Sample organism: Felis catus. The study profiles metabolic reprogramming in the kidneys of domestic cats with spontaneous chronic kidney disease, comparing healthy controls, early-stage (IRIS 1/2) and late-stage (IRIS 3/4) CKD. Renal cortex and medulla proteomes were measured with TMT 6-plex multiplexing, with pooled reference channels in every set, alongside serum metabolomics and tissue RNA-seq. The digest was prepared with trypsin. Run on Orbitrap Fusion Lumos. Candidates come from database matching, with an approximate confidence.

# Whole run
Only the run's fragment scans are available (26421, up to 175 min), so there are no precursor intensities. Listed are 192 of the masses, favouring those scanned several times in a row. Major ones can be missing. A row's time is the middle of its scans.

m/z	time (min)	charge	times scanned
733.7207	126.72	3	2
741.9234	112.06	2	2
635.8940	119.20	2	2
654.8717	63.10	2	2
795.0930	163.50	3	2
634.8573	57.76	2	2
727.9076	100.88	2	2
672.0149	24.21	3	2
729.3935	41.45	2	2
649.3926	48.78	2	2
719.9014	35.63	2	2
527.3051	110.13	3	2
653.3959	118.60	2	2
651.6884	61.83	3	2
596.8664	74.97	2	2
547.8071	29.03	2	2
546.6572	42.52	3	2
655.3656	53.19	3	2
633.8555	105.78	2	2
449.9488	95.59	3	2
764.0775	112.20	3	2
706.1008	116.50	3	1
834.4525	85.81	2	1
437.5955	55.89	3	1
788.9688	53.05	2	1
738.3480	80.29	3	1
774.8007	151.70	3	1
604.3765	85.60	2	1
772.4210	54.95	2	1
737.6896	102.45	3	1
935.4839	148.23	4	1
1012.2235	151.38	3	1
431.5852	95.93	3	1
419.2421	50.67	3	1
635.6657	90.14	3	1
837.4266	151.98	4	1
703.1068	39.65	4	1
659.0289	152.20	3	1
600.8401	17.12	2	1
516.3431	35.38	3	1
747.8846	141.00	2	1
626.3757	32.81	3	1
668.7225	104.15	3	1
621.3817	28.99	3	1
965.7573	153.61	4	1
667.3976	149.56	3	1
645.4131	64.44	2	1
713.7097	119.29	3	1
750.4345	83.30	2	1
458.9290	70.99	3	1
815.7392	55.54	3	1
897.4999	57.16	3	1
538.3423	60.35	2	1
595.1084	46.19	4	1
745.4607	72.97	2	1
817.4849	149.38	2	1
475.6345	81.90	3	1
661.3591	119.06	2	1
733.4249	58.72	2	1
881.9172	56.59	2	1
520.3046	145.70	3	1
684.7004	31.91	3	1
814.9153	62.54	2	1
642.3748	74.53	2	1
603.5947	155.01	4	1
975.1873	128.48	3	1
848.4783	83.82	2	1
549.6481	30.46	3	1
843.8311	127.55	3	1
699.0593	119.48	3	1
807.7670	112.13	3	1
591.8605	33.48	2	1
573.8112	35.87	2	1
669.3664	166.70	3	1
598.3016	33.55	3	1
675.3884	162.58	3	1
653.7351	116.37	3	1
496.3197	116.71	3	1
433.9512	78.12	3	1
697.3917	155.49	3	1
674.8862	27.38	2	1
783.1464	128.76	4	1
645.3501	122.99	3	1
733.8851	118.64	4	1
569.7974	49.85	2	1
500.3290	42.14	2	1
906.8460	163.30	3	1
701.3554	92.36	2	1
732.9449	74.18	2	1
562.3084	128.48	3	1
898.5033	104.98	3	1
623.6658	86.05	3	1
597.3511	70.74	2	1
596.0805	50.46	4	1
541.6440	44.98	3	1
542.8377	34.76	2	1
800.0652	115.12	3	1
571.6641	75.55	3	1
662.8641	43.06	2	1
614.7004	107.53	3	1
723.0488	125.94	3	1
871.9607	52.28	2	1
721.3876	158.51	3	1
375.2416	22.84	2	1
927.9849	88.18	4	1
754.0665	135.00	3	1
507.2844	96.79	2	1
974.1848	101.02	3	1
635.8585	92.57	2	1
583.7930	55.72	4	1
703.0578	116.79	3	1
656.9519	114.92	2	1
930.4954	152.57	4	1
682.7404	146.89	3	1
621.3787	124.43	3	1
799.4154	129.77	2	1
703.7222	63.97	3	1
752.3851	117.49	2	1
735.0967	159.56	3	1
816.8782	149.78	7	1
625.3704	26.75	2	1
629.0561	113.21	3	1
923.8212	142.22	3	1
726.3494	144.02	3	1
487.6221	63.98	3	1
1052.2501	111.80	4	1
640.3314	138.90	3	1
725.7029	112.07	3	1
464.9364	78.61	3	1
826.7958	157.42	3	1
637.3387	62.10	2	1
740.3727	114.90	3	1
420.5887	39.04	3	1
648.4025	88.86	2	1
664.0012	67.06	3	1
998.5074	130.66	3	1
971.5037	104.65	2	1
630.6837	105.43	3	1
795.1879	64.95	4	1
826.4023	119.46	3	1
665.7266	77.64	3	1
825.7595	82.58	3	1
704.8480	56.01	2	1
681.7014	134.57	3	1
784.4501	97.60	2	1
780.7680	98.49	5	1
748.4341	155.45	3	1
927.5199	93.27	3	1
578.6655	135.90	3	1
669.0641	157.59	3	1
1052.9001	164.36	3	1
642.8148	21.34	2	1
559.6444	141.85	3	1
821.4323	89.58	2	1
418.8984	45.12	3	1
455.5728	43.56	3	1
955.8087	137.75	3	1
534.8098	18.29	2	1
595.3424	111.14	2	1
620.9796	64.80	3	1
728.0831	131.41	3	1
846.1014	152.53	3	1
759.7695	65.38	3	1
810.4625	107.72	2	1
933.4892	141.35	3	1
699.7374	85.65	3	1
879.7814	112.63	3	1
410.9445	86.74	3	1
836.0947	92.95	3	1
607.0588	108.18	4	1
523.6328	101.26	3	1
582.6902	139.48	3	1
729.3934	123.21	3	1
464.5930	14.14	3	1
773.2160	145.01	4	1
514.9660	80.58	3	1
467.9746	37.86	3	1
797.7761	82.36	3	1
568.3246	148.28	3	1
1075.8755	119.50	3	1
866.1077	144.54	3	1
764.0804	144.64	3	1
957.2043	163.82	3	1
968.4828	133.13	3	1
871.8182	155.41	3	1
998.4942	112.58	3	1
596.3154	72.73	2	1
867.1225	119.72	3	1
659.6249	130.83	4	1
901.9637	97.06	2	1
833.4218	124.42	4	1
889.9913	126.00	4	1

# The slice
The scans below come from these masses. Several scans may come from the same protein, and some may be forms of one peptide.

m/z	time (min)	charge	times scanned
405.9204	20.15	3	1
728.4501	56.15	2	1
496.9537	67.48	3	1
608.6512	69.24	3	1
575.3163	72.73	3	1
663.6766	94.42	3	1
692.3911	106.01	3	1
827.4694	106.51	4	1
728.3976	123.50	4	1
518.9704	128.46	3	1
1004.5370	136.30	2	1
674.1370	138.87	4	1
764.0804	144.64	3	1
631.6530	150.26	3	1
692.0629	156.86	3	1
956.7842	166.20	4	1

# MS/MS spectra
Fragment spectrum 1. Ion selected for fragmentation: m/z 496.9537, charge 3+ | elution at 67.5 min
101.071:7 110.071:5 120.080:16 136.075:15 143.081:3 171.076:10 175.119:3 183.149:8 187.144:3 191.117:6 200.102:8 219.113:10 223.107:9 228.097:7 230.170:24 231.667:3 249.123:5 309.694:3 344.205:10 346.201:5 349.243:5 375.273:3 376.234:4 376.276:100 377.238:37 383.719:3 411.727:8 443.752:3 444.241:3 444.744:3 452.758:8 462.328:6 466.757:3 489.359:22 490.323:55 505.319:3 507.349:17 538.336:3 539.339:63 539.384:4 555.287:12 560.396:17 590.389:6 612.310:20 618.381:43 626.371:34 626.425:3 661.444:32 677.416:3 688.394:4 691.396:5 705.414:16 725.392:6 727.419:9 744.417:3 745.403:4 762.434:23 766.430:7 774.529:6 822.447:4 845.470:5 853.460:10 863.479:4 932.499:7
Likeliest peptide: [TMT6plex]-FLQSGTSYK[TMT6plex]
Assignment confidence: 0.99
Interpreted peaks:
101.071 7 immonium Q
110.071 5 ?
120.080 16 immonium F
136.075 15 immonium Y
143.081 3 ?
171.076 10 ?
175.119 3 ?
183.149 8 ?
187.144 3 ?
191.117 6 ?
200.102 8 ?
219.113 10 ?
223.107 9 ?
228.097 7 ?
230.170 24 cleaved tag
231.667 3 ?
249.123 5 ?
309.694 3 ?
344.205 10 ?
346.201 5 ?
349.243 5 a1
375.273 3 ?
376.234 4 ?
376.276 100 y1
377.238 37 b1
383.719 3 y5-18^2
411.727 8 ?
443.752 3 ?
444.241 3 ?
444.744 3 ?
452.758 8 ?
462.328 6 a2
466.757 3 ?
489.359 22 ?
490.323 55 b2
505.319 3 ?
507.349 17 ?
538.336 3 ?
539.339 63 y2
539.384 4 ?
555.287 12 ?
560.396 17 ?
590.389 6 a3
612.310 20 ?
618.381 43 b3
626.371 34 y3
626.425 3 ?
661.444 32 ?
677.416 3 a4
688.394 4 ?
691.396 5 ?
705.414 16 b4
725.392 6 ?
727.419 9 y4
744.417 3 b5-18
745.403 4 b5-17
762.434 23 b5
766.430 7 y5-18
774.529 6 ?
822.447 4 ?
845.470 5 b6-18
853.460 10 y6-18
863.479 4 b6
932.499 7 b7-18

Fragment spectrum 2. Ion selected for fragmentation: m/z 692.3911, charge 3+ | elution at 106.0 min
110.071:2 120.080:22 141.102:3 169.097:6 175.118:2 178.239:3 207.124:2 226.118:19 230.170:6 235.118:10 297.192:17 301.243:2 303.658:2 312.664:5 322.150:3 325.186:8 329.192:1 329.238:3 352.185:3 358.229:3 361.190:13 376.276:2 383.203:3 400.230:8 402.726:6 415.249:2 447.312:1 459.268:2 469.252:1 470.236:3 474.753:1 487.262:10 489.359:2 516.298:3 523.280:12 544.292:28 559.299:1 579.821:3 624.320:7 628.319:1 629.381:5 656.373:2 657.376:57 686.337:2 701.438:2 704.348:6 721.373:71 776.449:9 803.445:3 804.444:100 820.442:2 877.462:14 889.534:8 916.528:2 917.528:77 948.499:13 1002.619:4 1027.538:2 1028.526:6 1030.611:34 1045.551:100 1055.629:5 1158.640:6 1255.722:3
Likeliest peptide: [TMT6plex]-QGEIFLLPAGVPHSPQR
Assignment confidence: 0.99
Interpreted peaks:
110.071 2 immonium H
120.080 22 immonium F
141.102 3 int PA-28
169.097 6 int PA
175.118 2 y1
178.239 3 ?
207.124 2 int PH-28
226.118 19 int PQ
230.170 6 cleaved tag
235.118 10 int PH
297.192 17 ?
301.243 2 ?
303.658 2 y5-18^2
312.664 5 y5^2
322.150 3 int PHS
325.186 8 int PAGV
329.192 1 ?
329.238 3 ?
352.185 3 y6-18^2
358.229 3 b1
361.190 13 y6^2
376.276 2 ?
383.203 3 y3-17
400.230 8 y3
402.726 6 ?
415.249 2 b2
447.312 1 ?
459.268 2 ?
469.252 1 y4-18
470.236 3 y4-17
474.753 1 y9^2
487.262 10 y4
489.359 2 ?
516.298 3 a3
523.280 12 y10^2
544.292 28 b3
559.299 1 int PAGVPH
579.821 3 y11^2
624.320 7 y5
628.319 1 ?
629.381 5 a4
656.373 2 ?
657.376 57 b4
686.337 2 ?
701.438 2 ?
704.348 6 y6-17
721.373 71 y6
776.449 9 a5
803.445 3 ?
804.444 100 b5
820.442 2 y7
877.462 14 y8
889.534 8 a6
916.528 2 ?
917.528 77 b6
948.499 13 y9
1002.619 4 a7
1027.538 2 y10-18
1028.526 6 y10-17
1030.611 34 b7
1045.551 100 y10
1055.629 5 ?
1158.640 6 y11
1255.722 3 b10

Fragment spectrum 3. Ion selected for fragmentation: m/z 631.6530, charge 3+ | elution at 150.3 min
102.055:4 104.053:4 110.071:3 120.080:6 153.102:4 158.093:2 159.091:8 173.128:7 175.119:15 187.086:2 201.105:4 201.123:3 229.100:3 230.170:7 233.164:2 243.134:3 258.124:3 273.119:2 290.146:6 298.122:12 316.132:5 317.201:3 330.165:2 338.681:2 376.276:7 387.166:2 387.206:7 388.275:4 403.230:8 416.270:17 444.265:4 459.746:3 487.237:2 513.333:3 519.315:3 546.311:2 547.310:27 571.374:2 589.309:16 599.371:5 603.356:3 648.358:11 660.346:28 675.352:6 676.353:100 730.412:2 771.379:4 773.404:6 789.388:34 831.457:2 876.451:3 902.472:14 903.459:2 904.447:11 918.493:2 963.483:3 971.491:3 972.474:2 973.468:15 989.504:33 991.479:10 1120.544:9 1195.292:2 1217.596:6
Likeliest peptide: [TMT6plex]-SVMEPMSLEAWLDR
Assignment confidence: 0.99
Interpreted peaks:
102.055 4 immonium E
104.053 4 immonium M
110.071 3 ?
120.080 6 ?
153.102 4 ?
158.093 2 y1-17
159.091 8 immonium W
173.128 7 int SL-28
175.119 15 y1
187.086 2 ?
201.105 4 int PM-28
201.123 3 int SL
229.100 3 int PM
230.170 7 cleaved tag
233.164 2 ?
243.134 3 int LE
258.124 3 int AW
273.119 2 y2-17
290.146 6 y2
298.122 12 int PMS-18
316.132 5 int PMS
317.201 3 b1
330.165 2 int SLE
338.681 2 ?
376.276 7 ?
387.166 2 int EAW
387.206 7 ?
388.275 4 a2
403.230 8 y3
416.270 17 b2
444.265 4 ?
459.746 3 ?
487.237 2 ?
513.333 3 ?
519.315 3 a3
546.311 2 ?
547.310 27 b3
571.374 2 ?
589.309 16 y4
599.371 5 ?
603.356 3 ?
648.358 11 a4
660.346 28 y5
675.352 6 ?
676.353 100 b4
730.412 2 ?
771.379 4 y6-18
773.404 6 b5
789.388 34 y6
831.457 2 ?
876.451 3 a6
902.472 14 y7
903.459 2 ?
904.447 11 b6
918.493 2 ?
963.483 3 a7
971.491 3 y8-18
972.474 2 y8-17
973.468 15 b7-18
989.504 33 y8
991.479 10 b7
1120.544 9 y9
1195.292 2 ?
1217.596 6 y10

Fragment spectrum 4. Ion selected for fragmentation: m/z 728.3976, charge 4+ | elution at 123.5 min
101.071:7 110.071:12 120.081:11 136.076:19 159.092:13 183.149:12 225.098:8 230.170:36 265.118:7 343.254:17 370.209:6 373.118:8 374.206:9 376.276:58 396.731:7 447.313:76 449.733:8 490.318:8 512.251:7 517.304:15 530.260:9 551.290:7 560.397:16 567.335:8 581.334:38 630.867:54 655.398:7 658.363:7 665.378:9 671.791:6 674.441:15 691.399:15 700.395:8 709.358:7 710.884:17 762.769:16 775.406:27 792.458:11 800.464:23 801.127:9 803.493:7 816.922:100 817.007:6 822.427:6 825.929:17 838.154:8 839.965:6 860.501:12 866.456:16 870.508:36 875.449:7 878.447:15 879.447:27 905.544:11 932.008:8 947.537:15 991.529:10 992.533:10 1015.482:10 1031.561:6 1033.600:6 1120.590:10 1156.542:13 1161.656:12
Likeliest peptide: [TMT6plex]-IPQSHIQQVC[Carbamidomethyl]ETVLTSGENLAK[TMT6plex]
Assignment confidence: 0.98
Interpreted peaks:
101.071 7 immonium Q
110.071 12 immonium H
120.081 11 ?
136.076 19 ?
159.092 13 ?
183.149 12 ?
225.098 8 int SH
230.170 36 cleaved tag
265.118 7 ?
343.254 17 b1
370.209 6 int IQQ
373.118 8 ?
374.206 9 ?
376.276 58 y1
396.731 7 b5^2
447.313 76 y2
449.733 8 ?
490.318 8 ?
512.251 7 ?
517.304 15 b7^2
530.260 9 ?
551.290 7 ?
560.397 16 y3
567.335 8 ?
581.334 38 b8^2
630.867 54 b9^2
655.398 7 b4
658.363 7 ?
665.378 9 ?
671.791 6 ?
674.441 15 y4
691.399 15 ?
700.395 8 ?
709.358 7 ?
710.884 17 b10^2
762.769 16 ?
775.406 27 b11^2
792.458 11 b5
800.464 23 ?
801.127 9 ?
803.493 7 ?
816.922 100 b12-18^2
817.007 6 ?
822.427 6 ?
825.929 17 b12^2
838.154 8 ?
839.965 6 ?
860.501 12 y6
866.456 16 b13-18^2
870.508 36 ?
875.449 7 ?
878.447 15 ?
879.447 27 ?
905.544 11 b6
932.008 8 b14^2
947.537 15 y7
991.529 10 ?
992.533 10 ?
1015.482 10 ?
1031.561 6 y8-17
1033.600 6 b7
1120.590 10 ?
1156.542 13 ?
1161.656 12 b8

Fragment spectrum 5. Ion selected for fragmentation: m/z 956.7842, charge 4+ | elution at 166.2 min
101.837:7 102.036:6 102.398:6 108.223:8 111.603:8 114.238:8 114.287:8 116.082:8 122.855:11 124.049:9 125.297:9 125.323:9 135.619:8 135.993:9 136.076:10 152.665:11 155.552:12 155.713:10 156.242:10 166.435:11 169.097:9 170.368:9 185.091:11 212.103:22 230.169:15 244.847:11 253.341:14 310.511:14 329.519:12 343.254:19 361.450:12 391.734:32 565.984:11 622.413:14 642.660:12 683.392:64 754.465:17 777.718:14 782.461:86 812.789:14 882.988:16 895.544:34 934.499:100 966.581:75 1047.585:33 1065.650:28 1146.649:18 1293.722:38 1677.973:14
Likeliest peptide: unknown
Part of the spectrum fits: [TMT6plex]-LPENVIAVPNLSEAVQDADLLVFVIPHQFIHR (4+), giving b4 = 683.392, b5 = 782.461, b6 = 895.544, y7 = 934.499, b7 = 966.581, y8 = 1047.585, b8 = 1065.650, y9 = 1146.649, y10 = 1293.722

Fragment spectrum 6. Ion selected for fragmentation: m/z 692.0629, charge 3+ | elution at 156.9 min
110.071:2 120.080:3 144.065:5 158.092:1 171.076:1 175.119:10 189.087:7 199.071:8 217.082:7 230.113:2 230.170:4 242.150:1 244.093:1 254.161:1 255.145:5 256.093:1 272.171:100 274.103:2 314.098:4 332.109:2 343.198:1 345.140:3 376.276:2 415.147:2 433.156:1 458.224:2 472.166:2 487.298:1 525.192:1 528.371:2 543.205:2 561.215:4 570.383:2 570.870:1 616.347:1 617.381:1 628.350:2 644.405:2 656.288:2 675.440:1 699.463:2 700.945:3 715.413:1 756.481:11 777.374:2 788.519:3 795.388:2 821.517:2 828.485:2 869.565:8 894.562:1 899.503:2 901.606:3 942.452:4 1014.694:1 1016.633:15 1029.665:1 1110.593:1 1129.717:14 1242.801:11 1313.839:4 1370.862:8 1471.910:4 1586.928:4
Likeliest peptide: DTDTGALLFIGK[TMT6plex]ILDPR
Assignment confidence: 0.99
Interpreted peaks:
110.071 2 ?
120.080 3 immonium F
144.065 5 ?
158.092 1 y1-17
171.076 1 ?
175.119 10 y1
189.087 7 a2
199.071 8 b2-18
217.082 7 b2
230.113 2 int TGA
230.170 4 cleaved tag
242.150 1 int GAL
244.093 1 ?
254.161 1 y2-18
255.145 5 y2-17
256.093 1 int DTG-18
272.171 100 y2
274.103 2 int DTG
314.098 4 b3-18
332.109 2 b3
343.198 1 int TGAL
345.140 3 int DTGA
376.276 2 ?
415.147 2 b4-18
433.156 1 b4
458.224 2 ?
472.166 2 b5-18
487.298 1 ?
525.192 1 ?
528.371 2 int IGK[TMT6plex]
543.205 2 b6-18
561.215 4 b6
570.383 2 ?
570.870 1 y8^2
616.347 1 ?
617.381 1 ?
628.350 2 ?
644.405 2 y9^2
656.288 2 b7-18
675.440 1 int FIGK[TMT6plex]
699.463 2 int K[TMT6plex]ILD
700.945 3 y10^2
715.413 1 ?
756.481 11 ?
777.374 2 ?
788.519 3 ?
795.388 2 ?
821.517 2 y13^2
828.485 2 ?
869.565 8 ?
894.562 1 ?
899.503 2 ?
901.606 3 ?
942.452 4 ?
1014.694 1 ?
1016.633 15 ?
1029.665 1 ?
1110.593 1 ?
1129.717 14 ?
1242.801 11 ?
1313.839 4 ?
1370.862 8 ?
1471.910 4 ?
1586.928 4 ?

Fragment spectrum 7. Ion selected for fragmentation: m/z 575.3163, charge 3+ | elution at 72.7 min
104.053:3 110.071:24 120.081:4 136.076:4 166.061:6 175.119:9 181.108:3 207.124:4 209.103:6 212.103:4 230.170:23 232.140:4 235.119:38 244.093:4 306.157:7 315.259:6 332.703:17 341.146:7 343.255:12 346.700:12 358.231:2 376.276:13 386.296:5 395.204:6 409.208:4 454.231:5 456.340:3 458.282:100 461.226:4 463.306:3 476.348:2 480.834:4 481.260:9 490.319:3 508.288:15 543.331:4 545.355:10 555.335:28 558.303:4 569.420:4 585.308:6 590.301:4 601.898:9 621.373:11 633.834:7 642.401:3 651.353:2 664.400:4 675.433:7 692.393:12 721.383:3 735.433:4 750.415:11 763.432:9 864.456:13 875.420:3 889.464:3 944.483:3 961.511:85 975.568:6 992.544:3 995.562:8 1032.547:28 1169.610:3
Likeliest peptide: [TMT6plex]-IDPHAPNEILYGR
Assignment confidence: 0.99
Interpreted peaks:
104.053 3 ?
110.071 24 immonium H
120.081 4 ?
136.076 4 immonium Y
166.061 6 ?
175.119 9 y1
181.108 3 int HA-28
207.124 4 int PH-28
209.103 6 int HA
212.103 4 int PN
230.170 23 cleaved tag
232.140 4 y2
235.119 38 int PH
244.093 4 int NE
306.157 7 int PHA
315.259 6 a1
332.703 17 ?
341.146 7 int PNE
343.255 12 b1
346.700 12 b4^2
358.231 2 ?
376.276 13 ?
386.296 5 ?
395.204 6 y3
409.208 4 ?
454.231 5 int PNEI
456.340 3 ?
458.282 100 b2
461.226 4 ?
463.306 3 ?
476.348 2 ?
480.834 4 ?
481.260 9 y8^2
490.319 3 ?
508.288 15 y4
543.331 4 ?
545.355 10 ?
555.335 28 b3
558.303 4 ?
569.420 4 ?
585.308 6 y10^2
590.301 4 ?
601.898 9 ?
621.373 11 y5
633.834 7 y11^2
642.401 3 ?
651.353 2 ?
664.400 4 a4
675.433 7 ?
692.393 12 b4
721.383 3 ?
735.433 4 a5
750.415 11 y6
763.432 9 b5
864.456 13 y7
875.420 3 ?
889.464 3 ?
944.483 3 y8-17
961.511 85 y8
975.568 6 ?
992.544 3 ?
995.562 8 ?
1032.547 28 y9
1169.610 3 y10

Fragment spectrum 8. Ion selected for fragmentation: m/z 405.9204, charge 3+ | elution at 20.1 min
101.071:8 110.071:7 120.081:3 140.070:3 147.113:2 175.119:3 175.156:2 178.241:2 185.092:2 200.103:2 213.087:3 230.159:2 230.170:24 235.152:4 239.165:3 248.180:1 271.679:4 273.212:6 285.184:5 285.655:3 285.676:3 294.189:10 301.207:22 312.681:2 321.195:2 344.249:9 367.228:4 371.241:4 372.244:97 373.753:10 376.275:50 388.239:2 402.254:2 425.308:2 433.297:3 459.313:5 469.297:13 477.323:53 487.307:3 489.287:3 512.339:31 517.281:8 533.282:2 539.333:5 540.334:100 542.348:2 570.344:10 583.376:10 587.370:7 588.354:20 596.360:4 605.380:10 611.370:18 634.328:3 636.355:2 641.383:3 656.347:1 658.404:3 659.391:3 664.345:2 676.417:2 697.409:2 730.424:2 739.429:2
Likeliest peptide: [TMT6plex]-AAPAAQTK[TMT6plex]
Assignment confidence: 0.99
Interpreted peaks:
101.071 8 immonium Q
110.071 7 ?
120.081 3 ?
140.070 3 ?
147.113 2 ?
175.119 3 ?
175.156 2 ?
178.241 2 ?
185.092 2 ?
200.103 2 int AQ
213.087 3 ?
230.159 2 y2-18^2
230.170 24 cleaved tag
235.152 4 ?
239.165 3 y2^2
248.180 1 ?
271.679 4 ?
273.212 6 a1
285.184 5 ?
285.655 3 ?
285.676 3 ?
294.189 10 y3-18^2
301.207 22 b1
312.681 2 ?
321.195 2 ?
344.249 9 a2
367.228 4 ?
371.241 4 ?
372.244 97 b2
373.753 10 ?
376.275 50 y1
388.239 2 ?
402.254 2 ?
425.308 2 ?
433.297 3 ?
459.313 5 y2-18
469.297 13 b3
477.323 53 y2
487.307 3 ?
489.287 3 ?
512.339 31 a4
517.281 8 ?
533.282 2 ?
539.333 5 ?
540.334 100 b4
542.348 2 ?
570.344 10 ?
583.376 10 a5
587.370 7 y3-18
588.354 20 y3-17
596.360 4 ?
605.380 10 y3
611.370 18 b5
634.328 3 ?
636.355 2 ?
641.383 3 ?
656.347 1 ?
658.404 3 y4-18
659.391 3 y4-17
664.345 2 ?
676.417 2 y4
697.409 2 ?
730.424 2 y5-17
739.429 2 b6

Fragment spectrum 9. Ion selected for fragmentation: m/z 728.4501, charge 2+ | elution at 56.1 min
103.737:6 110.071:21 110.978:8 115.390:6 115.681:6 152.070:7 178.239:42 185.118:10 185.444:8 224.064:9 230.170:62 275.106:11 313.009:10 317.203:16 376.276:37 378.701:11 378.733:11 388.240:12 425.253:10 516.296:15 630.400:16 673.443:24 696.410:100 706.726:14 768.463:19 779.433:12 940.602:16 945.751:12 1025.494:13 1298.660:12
Likeliest peptide: [TMT6plex]-SAQPGIPLSK[TMT6plex]
Assignment confidence: 0.99
Interpreted peaks:
103.737 6 ?
110.071 21 ?
110.978 8 ?
115.390 6 ?
115.681 6 ?
152.070 7 ?
178.239 42 ?
185.118 10 ?
185.444 8 ?
224.064 9 ?
230.170 62 cleaved tag
275.106 11 ?
313.009 10 ?
317.203 16 b1
376.276 37 y1
378.701 11 ?
378.733 11 ?
388.240 12 b2
425.253 10 ?
516.296 15 b3
630.400 16 ?
673.443 24 y4
696.410 100 ?
706.726 14 ?
768.463 19 ?
779.433 12 ?
940.602 16 y7
945.751 12 ?
1025.494 13 ?
1298.660 12 ?

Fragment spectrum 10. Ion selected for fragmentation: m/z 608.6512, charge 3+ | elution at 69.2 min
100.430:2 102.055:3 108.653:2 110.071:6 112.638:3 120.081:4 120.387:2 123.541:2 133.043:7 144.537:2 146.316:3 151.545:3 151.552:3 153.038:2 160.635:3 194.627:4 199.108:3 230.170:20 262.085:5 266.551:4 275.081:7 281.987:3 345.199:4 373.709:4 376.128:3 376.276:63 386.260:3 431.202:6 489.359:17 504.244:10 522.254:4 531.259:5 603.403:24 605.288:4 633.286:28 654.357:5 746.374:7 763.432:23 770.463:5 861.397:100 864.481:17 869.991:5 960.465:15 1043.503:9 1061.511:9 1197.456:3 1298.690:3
Likeliest peptide: [TMT6plex]-NC[Carbamidomethyl]ELDVTC[Carbamidomethyl]NIK[TMT6plex]
Assignment confidence: 0.99
Interpreted peaks:
100.430 2 ?
102.055 3 immonium E
108.653 2 ?
110.071 6 ?
112.638 3 ?
120.081 4 ?
120.387 2 ?
123.541 2 ?
133.043 7 immonium C(cam)
144.537 2 ?
146.316 3 ?
151.545 3 ?
151.552 3 ?
153.038 2 ?
160.635 3 ?
194.627 4 ?
199.108 3 ?
230.170 20 cleaved tag
262.085 5 int TC[Carbamidomethyl]
266.551 4 ?
275.081 7 int C[Carbamidomethyl]N
281.987 3 ?
345.199 4 ?
373.709 4 y4-17^2
376.128 3 int TC[Carbamidomethyl]N
376.276 63 y1
386.260 3 ?
431.202 6 ?
489.359 17 y2
504.244 10 b2
522.254 4 ?
531.259 5 ?
603.403 24 y3
605.288 4 a3
633.286 28 b3
654.357 5 ?
746.374 7 b4
763.432 23 y4
770.463 5 ?
861.397 100 b5
864.481 17 y5
869.991 5 ?
960.465 15 b6
1043.503 9 b7-18
1061.511 9 b7
1197.456 3 ?
1298.690 3 ?

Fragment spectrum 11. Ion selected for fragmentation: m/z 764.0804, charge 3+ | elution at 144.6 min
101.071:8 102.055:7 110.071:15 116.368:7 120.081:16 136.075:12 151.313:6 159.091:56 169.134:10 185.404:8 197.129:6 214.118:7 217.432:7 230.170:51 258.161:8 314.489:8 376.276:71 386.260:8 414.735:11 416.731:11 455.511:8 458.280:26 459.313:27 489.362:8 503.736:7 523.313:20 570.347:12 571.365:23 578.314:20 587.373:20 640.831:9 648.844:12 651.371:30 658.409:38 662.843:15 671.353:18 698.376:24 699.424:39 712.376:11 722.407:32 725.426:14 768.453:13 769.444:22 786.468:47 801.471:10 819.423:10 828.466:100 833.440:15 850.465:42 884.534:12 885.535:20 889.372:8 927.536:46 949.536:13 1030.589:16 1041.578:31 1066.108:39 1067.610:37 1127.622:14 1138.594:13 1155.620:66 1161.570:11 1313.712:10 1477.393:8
Likeliest peptide: [TMT6plex]-VDLQEINNWVQAQM[Oxidation]K[TMT6plex]
Assignment confidence: 0.99
Interpreted peaks:
101.071 8 immonium Q
102.055 7 immonium E
110.071 15 ?
116.368 7 ?
120.081 16 ?
136.075 12 ?
151.313 6 ?
159.091 56 immonium W
169.134 10 ?
185.404 8 ?
197.129 6 ?
214.118 7 ?
217.432 7 ?
230.170 51 cleaved tag
258.161 8 ?
314.489 8 ?
376.276 71 y1
386.260 8 ?
414.735 11 ?
416.731 11 ?
455.511 8 ?
458.280 26 ?
459.313 27 y2-64
489.362 8 ?
503.736 7 ?
523.313 20 y2
570.347 12 ?
571.365 23 ?
578.314 20 ?
587.373 20 y3-64
640.831 9 ?
648.844 12 ?
651.371 30 y3
658.409 38 y4-64
662.843 15 ?
671.353 18 ?
698.376 24 ?
699.424 39 ?
712.376 11 ?
722.407 32 y4
725.426 14 ?
768.453 13 ?
769.444 22 ?
786.468 47 y5-64
801.471 10 ?
819.423 10 ?
828.466 100 ?
833.440 15 y5-17
850.465 42 y5
884.534 12 ?
885.535 20 y6-64
889.372 8 ?
927.536 46 b6
949.536 13 y6
1030.589 16 ?
1041.578 31 b7
1066.108 39 ?
1067.610 37 ?
1127.622 14 a8
1138.594 13 b8-17
1155.620 66 b8
1161.570 11 ?
1313.712 10 ?
1477.393 8 ?

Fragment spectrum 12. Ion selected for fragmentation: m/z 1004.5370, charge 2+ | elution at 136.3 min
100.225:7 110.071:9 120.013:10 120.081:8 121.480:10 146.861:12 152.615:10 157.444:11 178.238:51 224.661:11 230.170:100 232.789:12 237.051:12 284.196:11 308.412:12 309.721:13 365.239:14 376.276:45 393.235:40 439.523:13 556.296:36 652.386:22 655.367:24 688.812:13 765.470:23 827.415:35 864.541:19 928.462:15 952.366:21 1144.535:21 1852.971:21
Likeliest peptide: [TMT6plex]-YYVGDTTDVLFEK[TMT6plex]
Assignment confidence: 0.99
Interpreted peaks:
100.225 7 ?
110.071 9 ?
120.013 10 ?
120.081 8 immonium F
121.480 10 ?
146.861 12 ?
152.615 10 ?
157.444 11 ?
178.238 51 ?
224.661 11 ?
230.170 100 cleaved tag
232.789 12 ?
237.051 12 ?
284.196 11 ?
308.412 12 ?
309.721 13 ?
365.239 14 a1
376.276 45 y1
393.235 40 b1
439.523 13 ?
556.296 36 b2
652.386 22 y3
655.367 24 b3
688.812 13 ?
765.470 23 y4
827.415 35 b5
864.541 19 y5
928.462 15 b6
952.366 21 ?
1144.535 21 b8
1852.971 21 ?

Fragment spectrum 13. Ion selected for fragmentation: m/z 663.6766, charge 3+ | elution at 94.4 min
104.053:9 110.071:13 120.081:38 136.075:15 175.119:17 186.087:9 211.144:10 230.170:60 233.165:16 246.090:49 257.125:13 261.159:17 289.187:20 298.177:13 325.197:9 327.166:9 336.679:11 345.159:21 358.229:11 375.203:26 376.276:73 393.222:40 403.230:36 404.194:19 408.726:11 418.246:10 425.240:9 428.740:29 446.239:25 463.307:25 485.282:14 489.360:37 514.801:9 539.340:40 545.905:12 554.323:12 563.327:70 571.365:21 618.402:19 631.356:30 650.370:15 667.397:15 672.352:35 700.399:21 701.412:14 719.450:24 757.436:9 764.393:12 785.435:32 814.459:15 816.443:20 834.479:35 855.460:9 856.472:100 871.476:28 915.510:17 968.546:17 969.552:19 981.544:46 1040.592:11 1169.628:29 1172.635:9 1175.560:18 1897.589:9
Likeliest peptide: [TMT6plex]-LEVEGGGC[Carbamidomethyl]SGFQYK[TMT6plex]
Assignment confidence: 0.99
Interpreted peaks:
104.053 9 ?
110.071 13 ?
120.081 38 immonium F
136.075 15 immonium Y
175.119 17 ?
186.087 9 ?
211.144 10 ?
230.170 60 cleaved tag
233.165 16 ?
246.090 49 ?
257.125 13 ?
261.159 17 ?
289.187 20 ?
298.177 13 ?
325.197 9 ?
327.166 9 ?
336.679 11 ?
345.159 21 ?
358.229 11 ?
375.203 26 ?
376.276 73 y1
393.222 40 ?
403.230 36 ?
404.194 19 ?
408.726 11 ?
418.246 10 ?
425.240 9 ?
428.740 29 ?
446.239 25 ?
463.307 25 ?
485.282 14 ?
489.360 37 ?
514.801 9 ?
539.340 40 y2
545.905 12 ?
554.323 12 ?
563.327 70 ?
571.365 21 b3
618.402 19 ?
631.356 30 ?
650.370 15 y3-17
667.397 15 y3
672.352 35 ?
700.399 21 ?
701.412 14 ?
719.450 24 ?
757.436 9 b5
764.393 12 ?
785.435 32 ?
814.459 15 b6
816.443 20 ?
834.479 35 ?
855.460 9 ?
856.472 100 ?
871.476 28 b7
915.510 17 ?
968.546 17 ?
969.552 19 ?
981.544 46 ?
1040.592 11 ?
1169.628 29 ?
1172.635 9 ?
1175.560 18 b10
1897.589 9 ?

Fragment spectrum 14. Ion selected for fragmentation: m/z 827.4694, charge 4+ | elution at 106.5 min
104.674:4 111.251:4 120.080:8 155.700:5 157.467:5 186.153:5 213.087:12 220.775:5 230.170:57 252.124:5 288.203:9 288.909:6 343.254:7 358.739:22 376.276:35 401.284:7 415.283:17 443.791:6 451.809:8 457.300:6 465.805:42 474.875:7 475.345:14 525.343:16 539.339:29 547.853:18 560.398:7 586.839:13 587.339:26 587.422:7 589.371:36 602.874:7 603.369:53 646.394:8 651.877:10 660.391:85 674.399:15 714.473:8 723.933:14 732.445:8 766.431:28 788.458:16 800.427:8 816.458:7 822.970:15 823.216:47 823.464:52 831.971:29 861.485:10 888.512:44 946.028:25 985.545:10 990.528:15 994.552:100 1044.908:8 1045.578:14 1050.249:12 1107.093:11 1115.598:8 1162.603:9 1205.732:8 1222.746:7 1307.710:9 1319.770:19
Likeliest peptide: [TMT6plex]-K[TMT6plex]ELTFQNPDLSEVK[TMT6plex]EEEQVK[TMT6plex]
Assignment confidence: 0.99
Interpreted peaks:
104.674 4 ?
111.251 4 ?
120.080 8 immonium F
155.700 5 ?
157.467 5 ?
186.153 5 ?
213.087 12 int PD
220.775 5 ?
230.170 57 cleaved tag
252.124 5 ?
288.203 9 ?
288.909 6 ?
343.254 7 ?
358.739 22 b2^2
376.276 35 y1
401.284 7 ?
415.283 17 b3^2
443.791 6 ?
451.809 8 ?
457.300 6 ?
465.805 42 b4^2
474.875 7 ?
475.345 14 y2
525.343 16 ?
539.339 29 b5^2
547.853 18 ?
560.398 7 ?
586.839 13 ?
587.339 26 ?
587.422 7 ?
589.371 36 ?
602.874 7 ?
603.369 53 b6^2
646.394 8 ?
651.877 10 b7-17^2
660.391 85 b7^2
674.399 15 y7^2
714.473 8 ?
723.933 14 y8^2
732.445 8 y4
766.431 28 b9^2
788.458 16 y9^2
800.427 8 ?
816.458 7 ?
822.970 15 b10^2
823.216 47 precursor-17^4
823.464 52 y10-17^2
831.971 29 y10^2
861.485 10 y5
888.512 44 y11^2
946.028 25 y12^2
985.545 10 y13-18^2
990.528 15 y6
994.552 100 y13^2
1044.908 8 ?
1045.578 14 ?
1050.249 12 ?
1107.093 11 y15-17^2
1115.598 8 y15^2
1162.603 9 ?
1205.732 8 b6
1222.746 7 ?
1307.710 9 ?
1319.770 19 b7

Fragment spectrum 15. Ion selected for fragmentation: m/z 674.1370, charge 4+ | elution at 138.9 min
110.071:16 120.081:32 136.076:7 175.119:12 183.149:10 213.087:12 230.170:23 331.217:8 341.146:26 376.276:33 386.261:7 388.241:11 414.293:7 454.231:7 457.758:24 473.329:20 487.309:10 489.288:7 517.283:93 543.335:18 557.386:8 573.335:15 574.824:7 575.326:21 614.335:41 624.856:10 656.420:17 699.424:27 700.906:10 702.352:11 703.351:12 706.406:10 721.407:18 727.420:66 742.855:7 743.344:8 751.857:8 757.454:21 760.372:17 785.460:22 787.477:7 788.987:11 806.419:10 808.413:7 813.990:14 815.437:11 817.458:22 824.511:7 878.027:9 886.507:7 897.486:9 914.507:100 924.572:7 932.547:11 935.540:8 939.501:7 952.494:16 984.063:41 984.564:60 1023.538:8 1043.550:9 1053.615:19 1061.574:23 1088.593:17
Likeliest peptide: [TMT6plex]-TGEPIPDQLLK[TMT6plex]EPPFPLSTR
Assignment confidence: 0.99
Interpreted peaks:
110.071 16 ?
120.081 32 immonium F
136.076 7 ?
175.119 12 y1
183.149 10 ?
213.087 12 int PD
230.170 23 cleaved tag
331.217 8 b1
341.146 26 int PDQ
376.276 33 ?
386.261 7 ?
388.241 11 b2
414.293 7 ?
454.231 7 int IPDQ
457.758 24 y8^2
473.329 20 ?
487.309 10 int K[TMT6plex]E
489.288 7 a3
517.283 93 b3
543.335 18 ?
557.386 8 ?
573.335 15 y5
574.824 7 ?
575.326 21 ?
614.335 41 b4
624.856 10 ?
656.420 17 ?
699.424 27 a5
700.906 10 y10^2
702.352 11 ?
703.351 12 ?
706.406 10 ?
721.407 18 ?
727.420 66 b5
742.855 7 ?
743.344 8 ?
751.857 8 ?
757.454 21 y11^2
760.372 17 ?
785.460 22 ?
787.477 7 ?
788.987 11 ?
806.419 10 ?
808.413 7 ?
813.990 14 y12^2
815.437 11 ?
817.458 22 y7
824.511 7 ?
878.027 9 y13^2
886.507 7 ?
897.486 9 y8-17
914.507 100 y8
924.572 7 int PDQLLK[TMT6plex]
932.547 11 ?
935.540 8 y14^2
939.501 7 b7
952.494 16 ?
984.063 41 y15^2
984.564 60 y15^2 13C
1023.538 8 ?
1043.550 9 y9
1053.615 19 ?
1061.574 23 ?
1088.593 17 ?

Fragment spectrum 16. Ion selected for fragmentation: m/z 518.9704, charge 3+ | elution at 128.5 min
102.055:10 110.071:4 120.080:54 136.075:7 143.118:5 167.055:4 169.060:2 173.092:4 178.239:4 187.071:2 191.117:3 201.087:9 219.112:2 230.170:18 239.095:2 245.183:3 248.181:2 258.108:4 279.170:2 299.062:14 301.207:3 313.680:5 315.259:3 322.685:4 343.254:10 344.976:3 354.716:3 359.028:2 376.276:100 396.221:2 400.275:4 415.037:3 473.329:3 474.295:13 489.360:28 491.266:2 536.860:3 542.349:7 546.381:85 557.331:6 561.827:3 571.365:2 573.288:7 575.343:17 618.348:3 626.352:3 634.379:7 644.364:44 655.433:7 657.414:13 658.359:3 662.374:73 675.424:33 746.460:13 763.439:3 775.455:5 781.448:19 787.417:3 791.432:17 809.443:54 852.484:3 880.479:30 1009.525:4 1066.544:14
Likeliest peptide: [TMT6plex]-LMTSFAEGLK[TMT6plex]
Assignment confidence: 0.99
Interpreted peaks:
102.055 10 immonium E
110.071 4 ?
120.080 54 immonium F
136.075 7 ?
143.118 5 ?
167.055 4 ?
169.060 2 int EG-18
173.092 4 int AE-28
178.239 4 ?
187.071 2 int EG
191.117 3 int FA-28
201.087 9 int AE
219.112 2 int FA
230.170 18 cleaved tag
239.095 2 ?
245.183 3 y2^2
248.181 2 ?
258.108 4 int AEG
279.170 2 ?
299.062 14 ?
301.207 3 ?
313.680 5 ?
315.259 3 a1
322.685 4 ?
343.254 10 b1
344.976 3 ?
354.716 3 ?
359.028 2 ?
376.276 100 y1
396.221 2 ?
400.275 4 ?
415.037 3 ?
473.329 3 ?
474.295 13 b2
489.360 28 y2
491.266 2 ?
536.860 3 ?
542.349 7 ?
546.381 85 y3
557.331 6 b3-18
561.827 3 ?
571.365 2 ?
573.288 7 ?
575.343 17 b3
618.348 3 ?
626.352 3 ?
634.379 7 a4
644.364 44 b4-18
655.433 7 ?
657.414 13 y4-18
658.359 3 ?
662.374 73 b4
675.424 33 y4
746.460 13 y5
763.439 3 ?
775.455 5 ?
781.448 19 a5
787.417 3 ?
791.432 17 b5-18
809.443 54 b5
852.484 3 a6
880.479 30 b6
1009.525 4 b7
1066.544 14 b8

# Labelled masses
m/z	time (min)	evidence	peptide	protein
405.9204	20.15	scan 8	[TMT6plex]-AAPAAQTK[TMT6plex]	HADHB
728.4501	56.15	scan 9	[TMT6plex]-SAQPGIPLSK[TMT6plex]	ASAP2
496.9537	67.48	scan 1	[TMT6plex]-FLQSGTSYK[TMT6plex]	HADHB
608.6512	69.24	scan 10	[TMT6plex]-NC[Carbamidomethyl]ELDVTC[Carbamidomethyl]NIK[TMT6plex]	F9
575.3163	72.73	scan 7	[TMT6plex]-IDPHAPNEILYGR	LANCL1
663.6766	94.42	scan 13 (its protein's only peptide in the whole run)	[TMT6plex]-LEVEGGGC[Carbamidomethyl]SGFQYK[TMT6plex]	C11orf97 (rests on one peptide)
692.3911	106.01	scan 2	[TMT6plex]-QGEIFLLPAGVPHSPQR	HAAO
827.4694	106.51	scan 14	[TMT6plex]-K[TMT6plex]ELTFQNPDLSEVK[TMT6plex]EEEQVK[TMT6plex]	LRRFIP1
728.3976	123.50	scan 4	[TMT6plex]-IPQSHIQQVC[Carbamidomethyl]ETVLTSGENLAK[TMT6plex]	LANCL1
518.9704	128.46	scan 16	[TMT6plex]-LMTSFAEGLK[TMT6plex]	APOC1
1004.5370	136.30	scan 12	[TMT6plex]-YYVGDTTDVLFEK[TMT6plex]	HAAO
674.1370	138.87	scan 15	[TMT6plex]-TGEPIPDQLLK[TMT6plex]EPPFPLSTR	HAAO
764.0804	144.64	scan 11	[TMT6plex]-VDLQEINNWVQAQM[Oxidation]K[TMT6plex]	SERPINF1 of Bos taurus, a contaminant
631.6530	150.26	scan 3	[TMT6plex]-SVMEPMSLEAWLDR	HAAO
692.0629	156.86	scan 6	DTDTGALLFIGK[TMT6plex]ILDPR	SERPINF1 of Bos taurus, a contaminant
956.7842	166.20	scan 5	unassigned	-

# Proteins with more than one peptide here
- Scans 1 and 8: 2 peptides of Trifunctional enzyme subunit beta, mitochondrial (HADHB, A0ABI7XL76). These scans cover residues 69-76 and 99-107 of its 509 residues.
- Scans 2, 3, 12 and 15: 4 peptides of 3-hydroxyanthranilate 3,4-dioxygenase (HAAO, A0ABI7XLV2). These scans cover residues 79-95, 118-130 and 156-189 of its 261 residues.
- Scans 4 and 7: 2 peptides of Glutathione S-transferase LANCL1 (LANCL1, A0ABI7Z5W9). These scans cover residues 152-164 and 183-204 of its 408 residues.
- Scans 6 and 11: 2 peptides of Pigment epithelium-derived factor (SERPINF1, Q95121, Bos taurus), a common contaminant. These scans cover residues 173-187 and 398-414 of its 416 residues.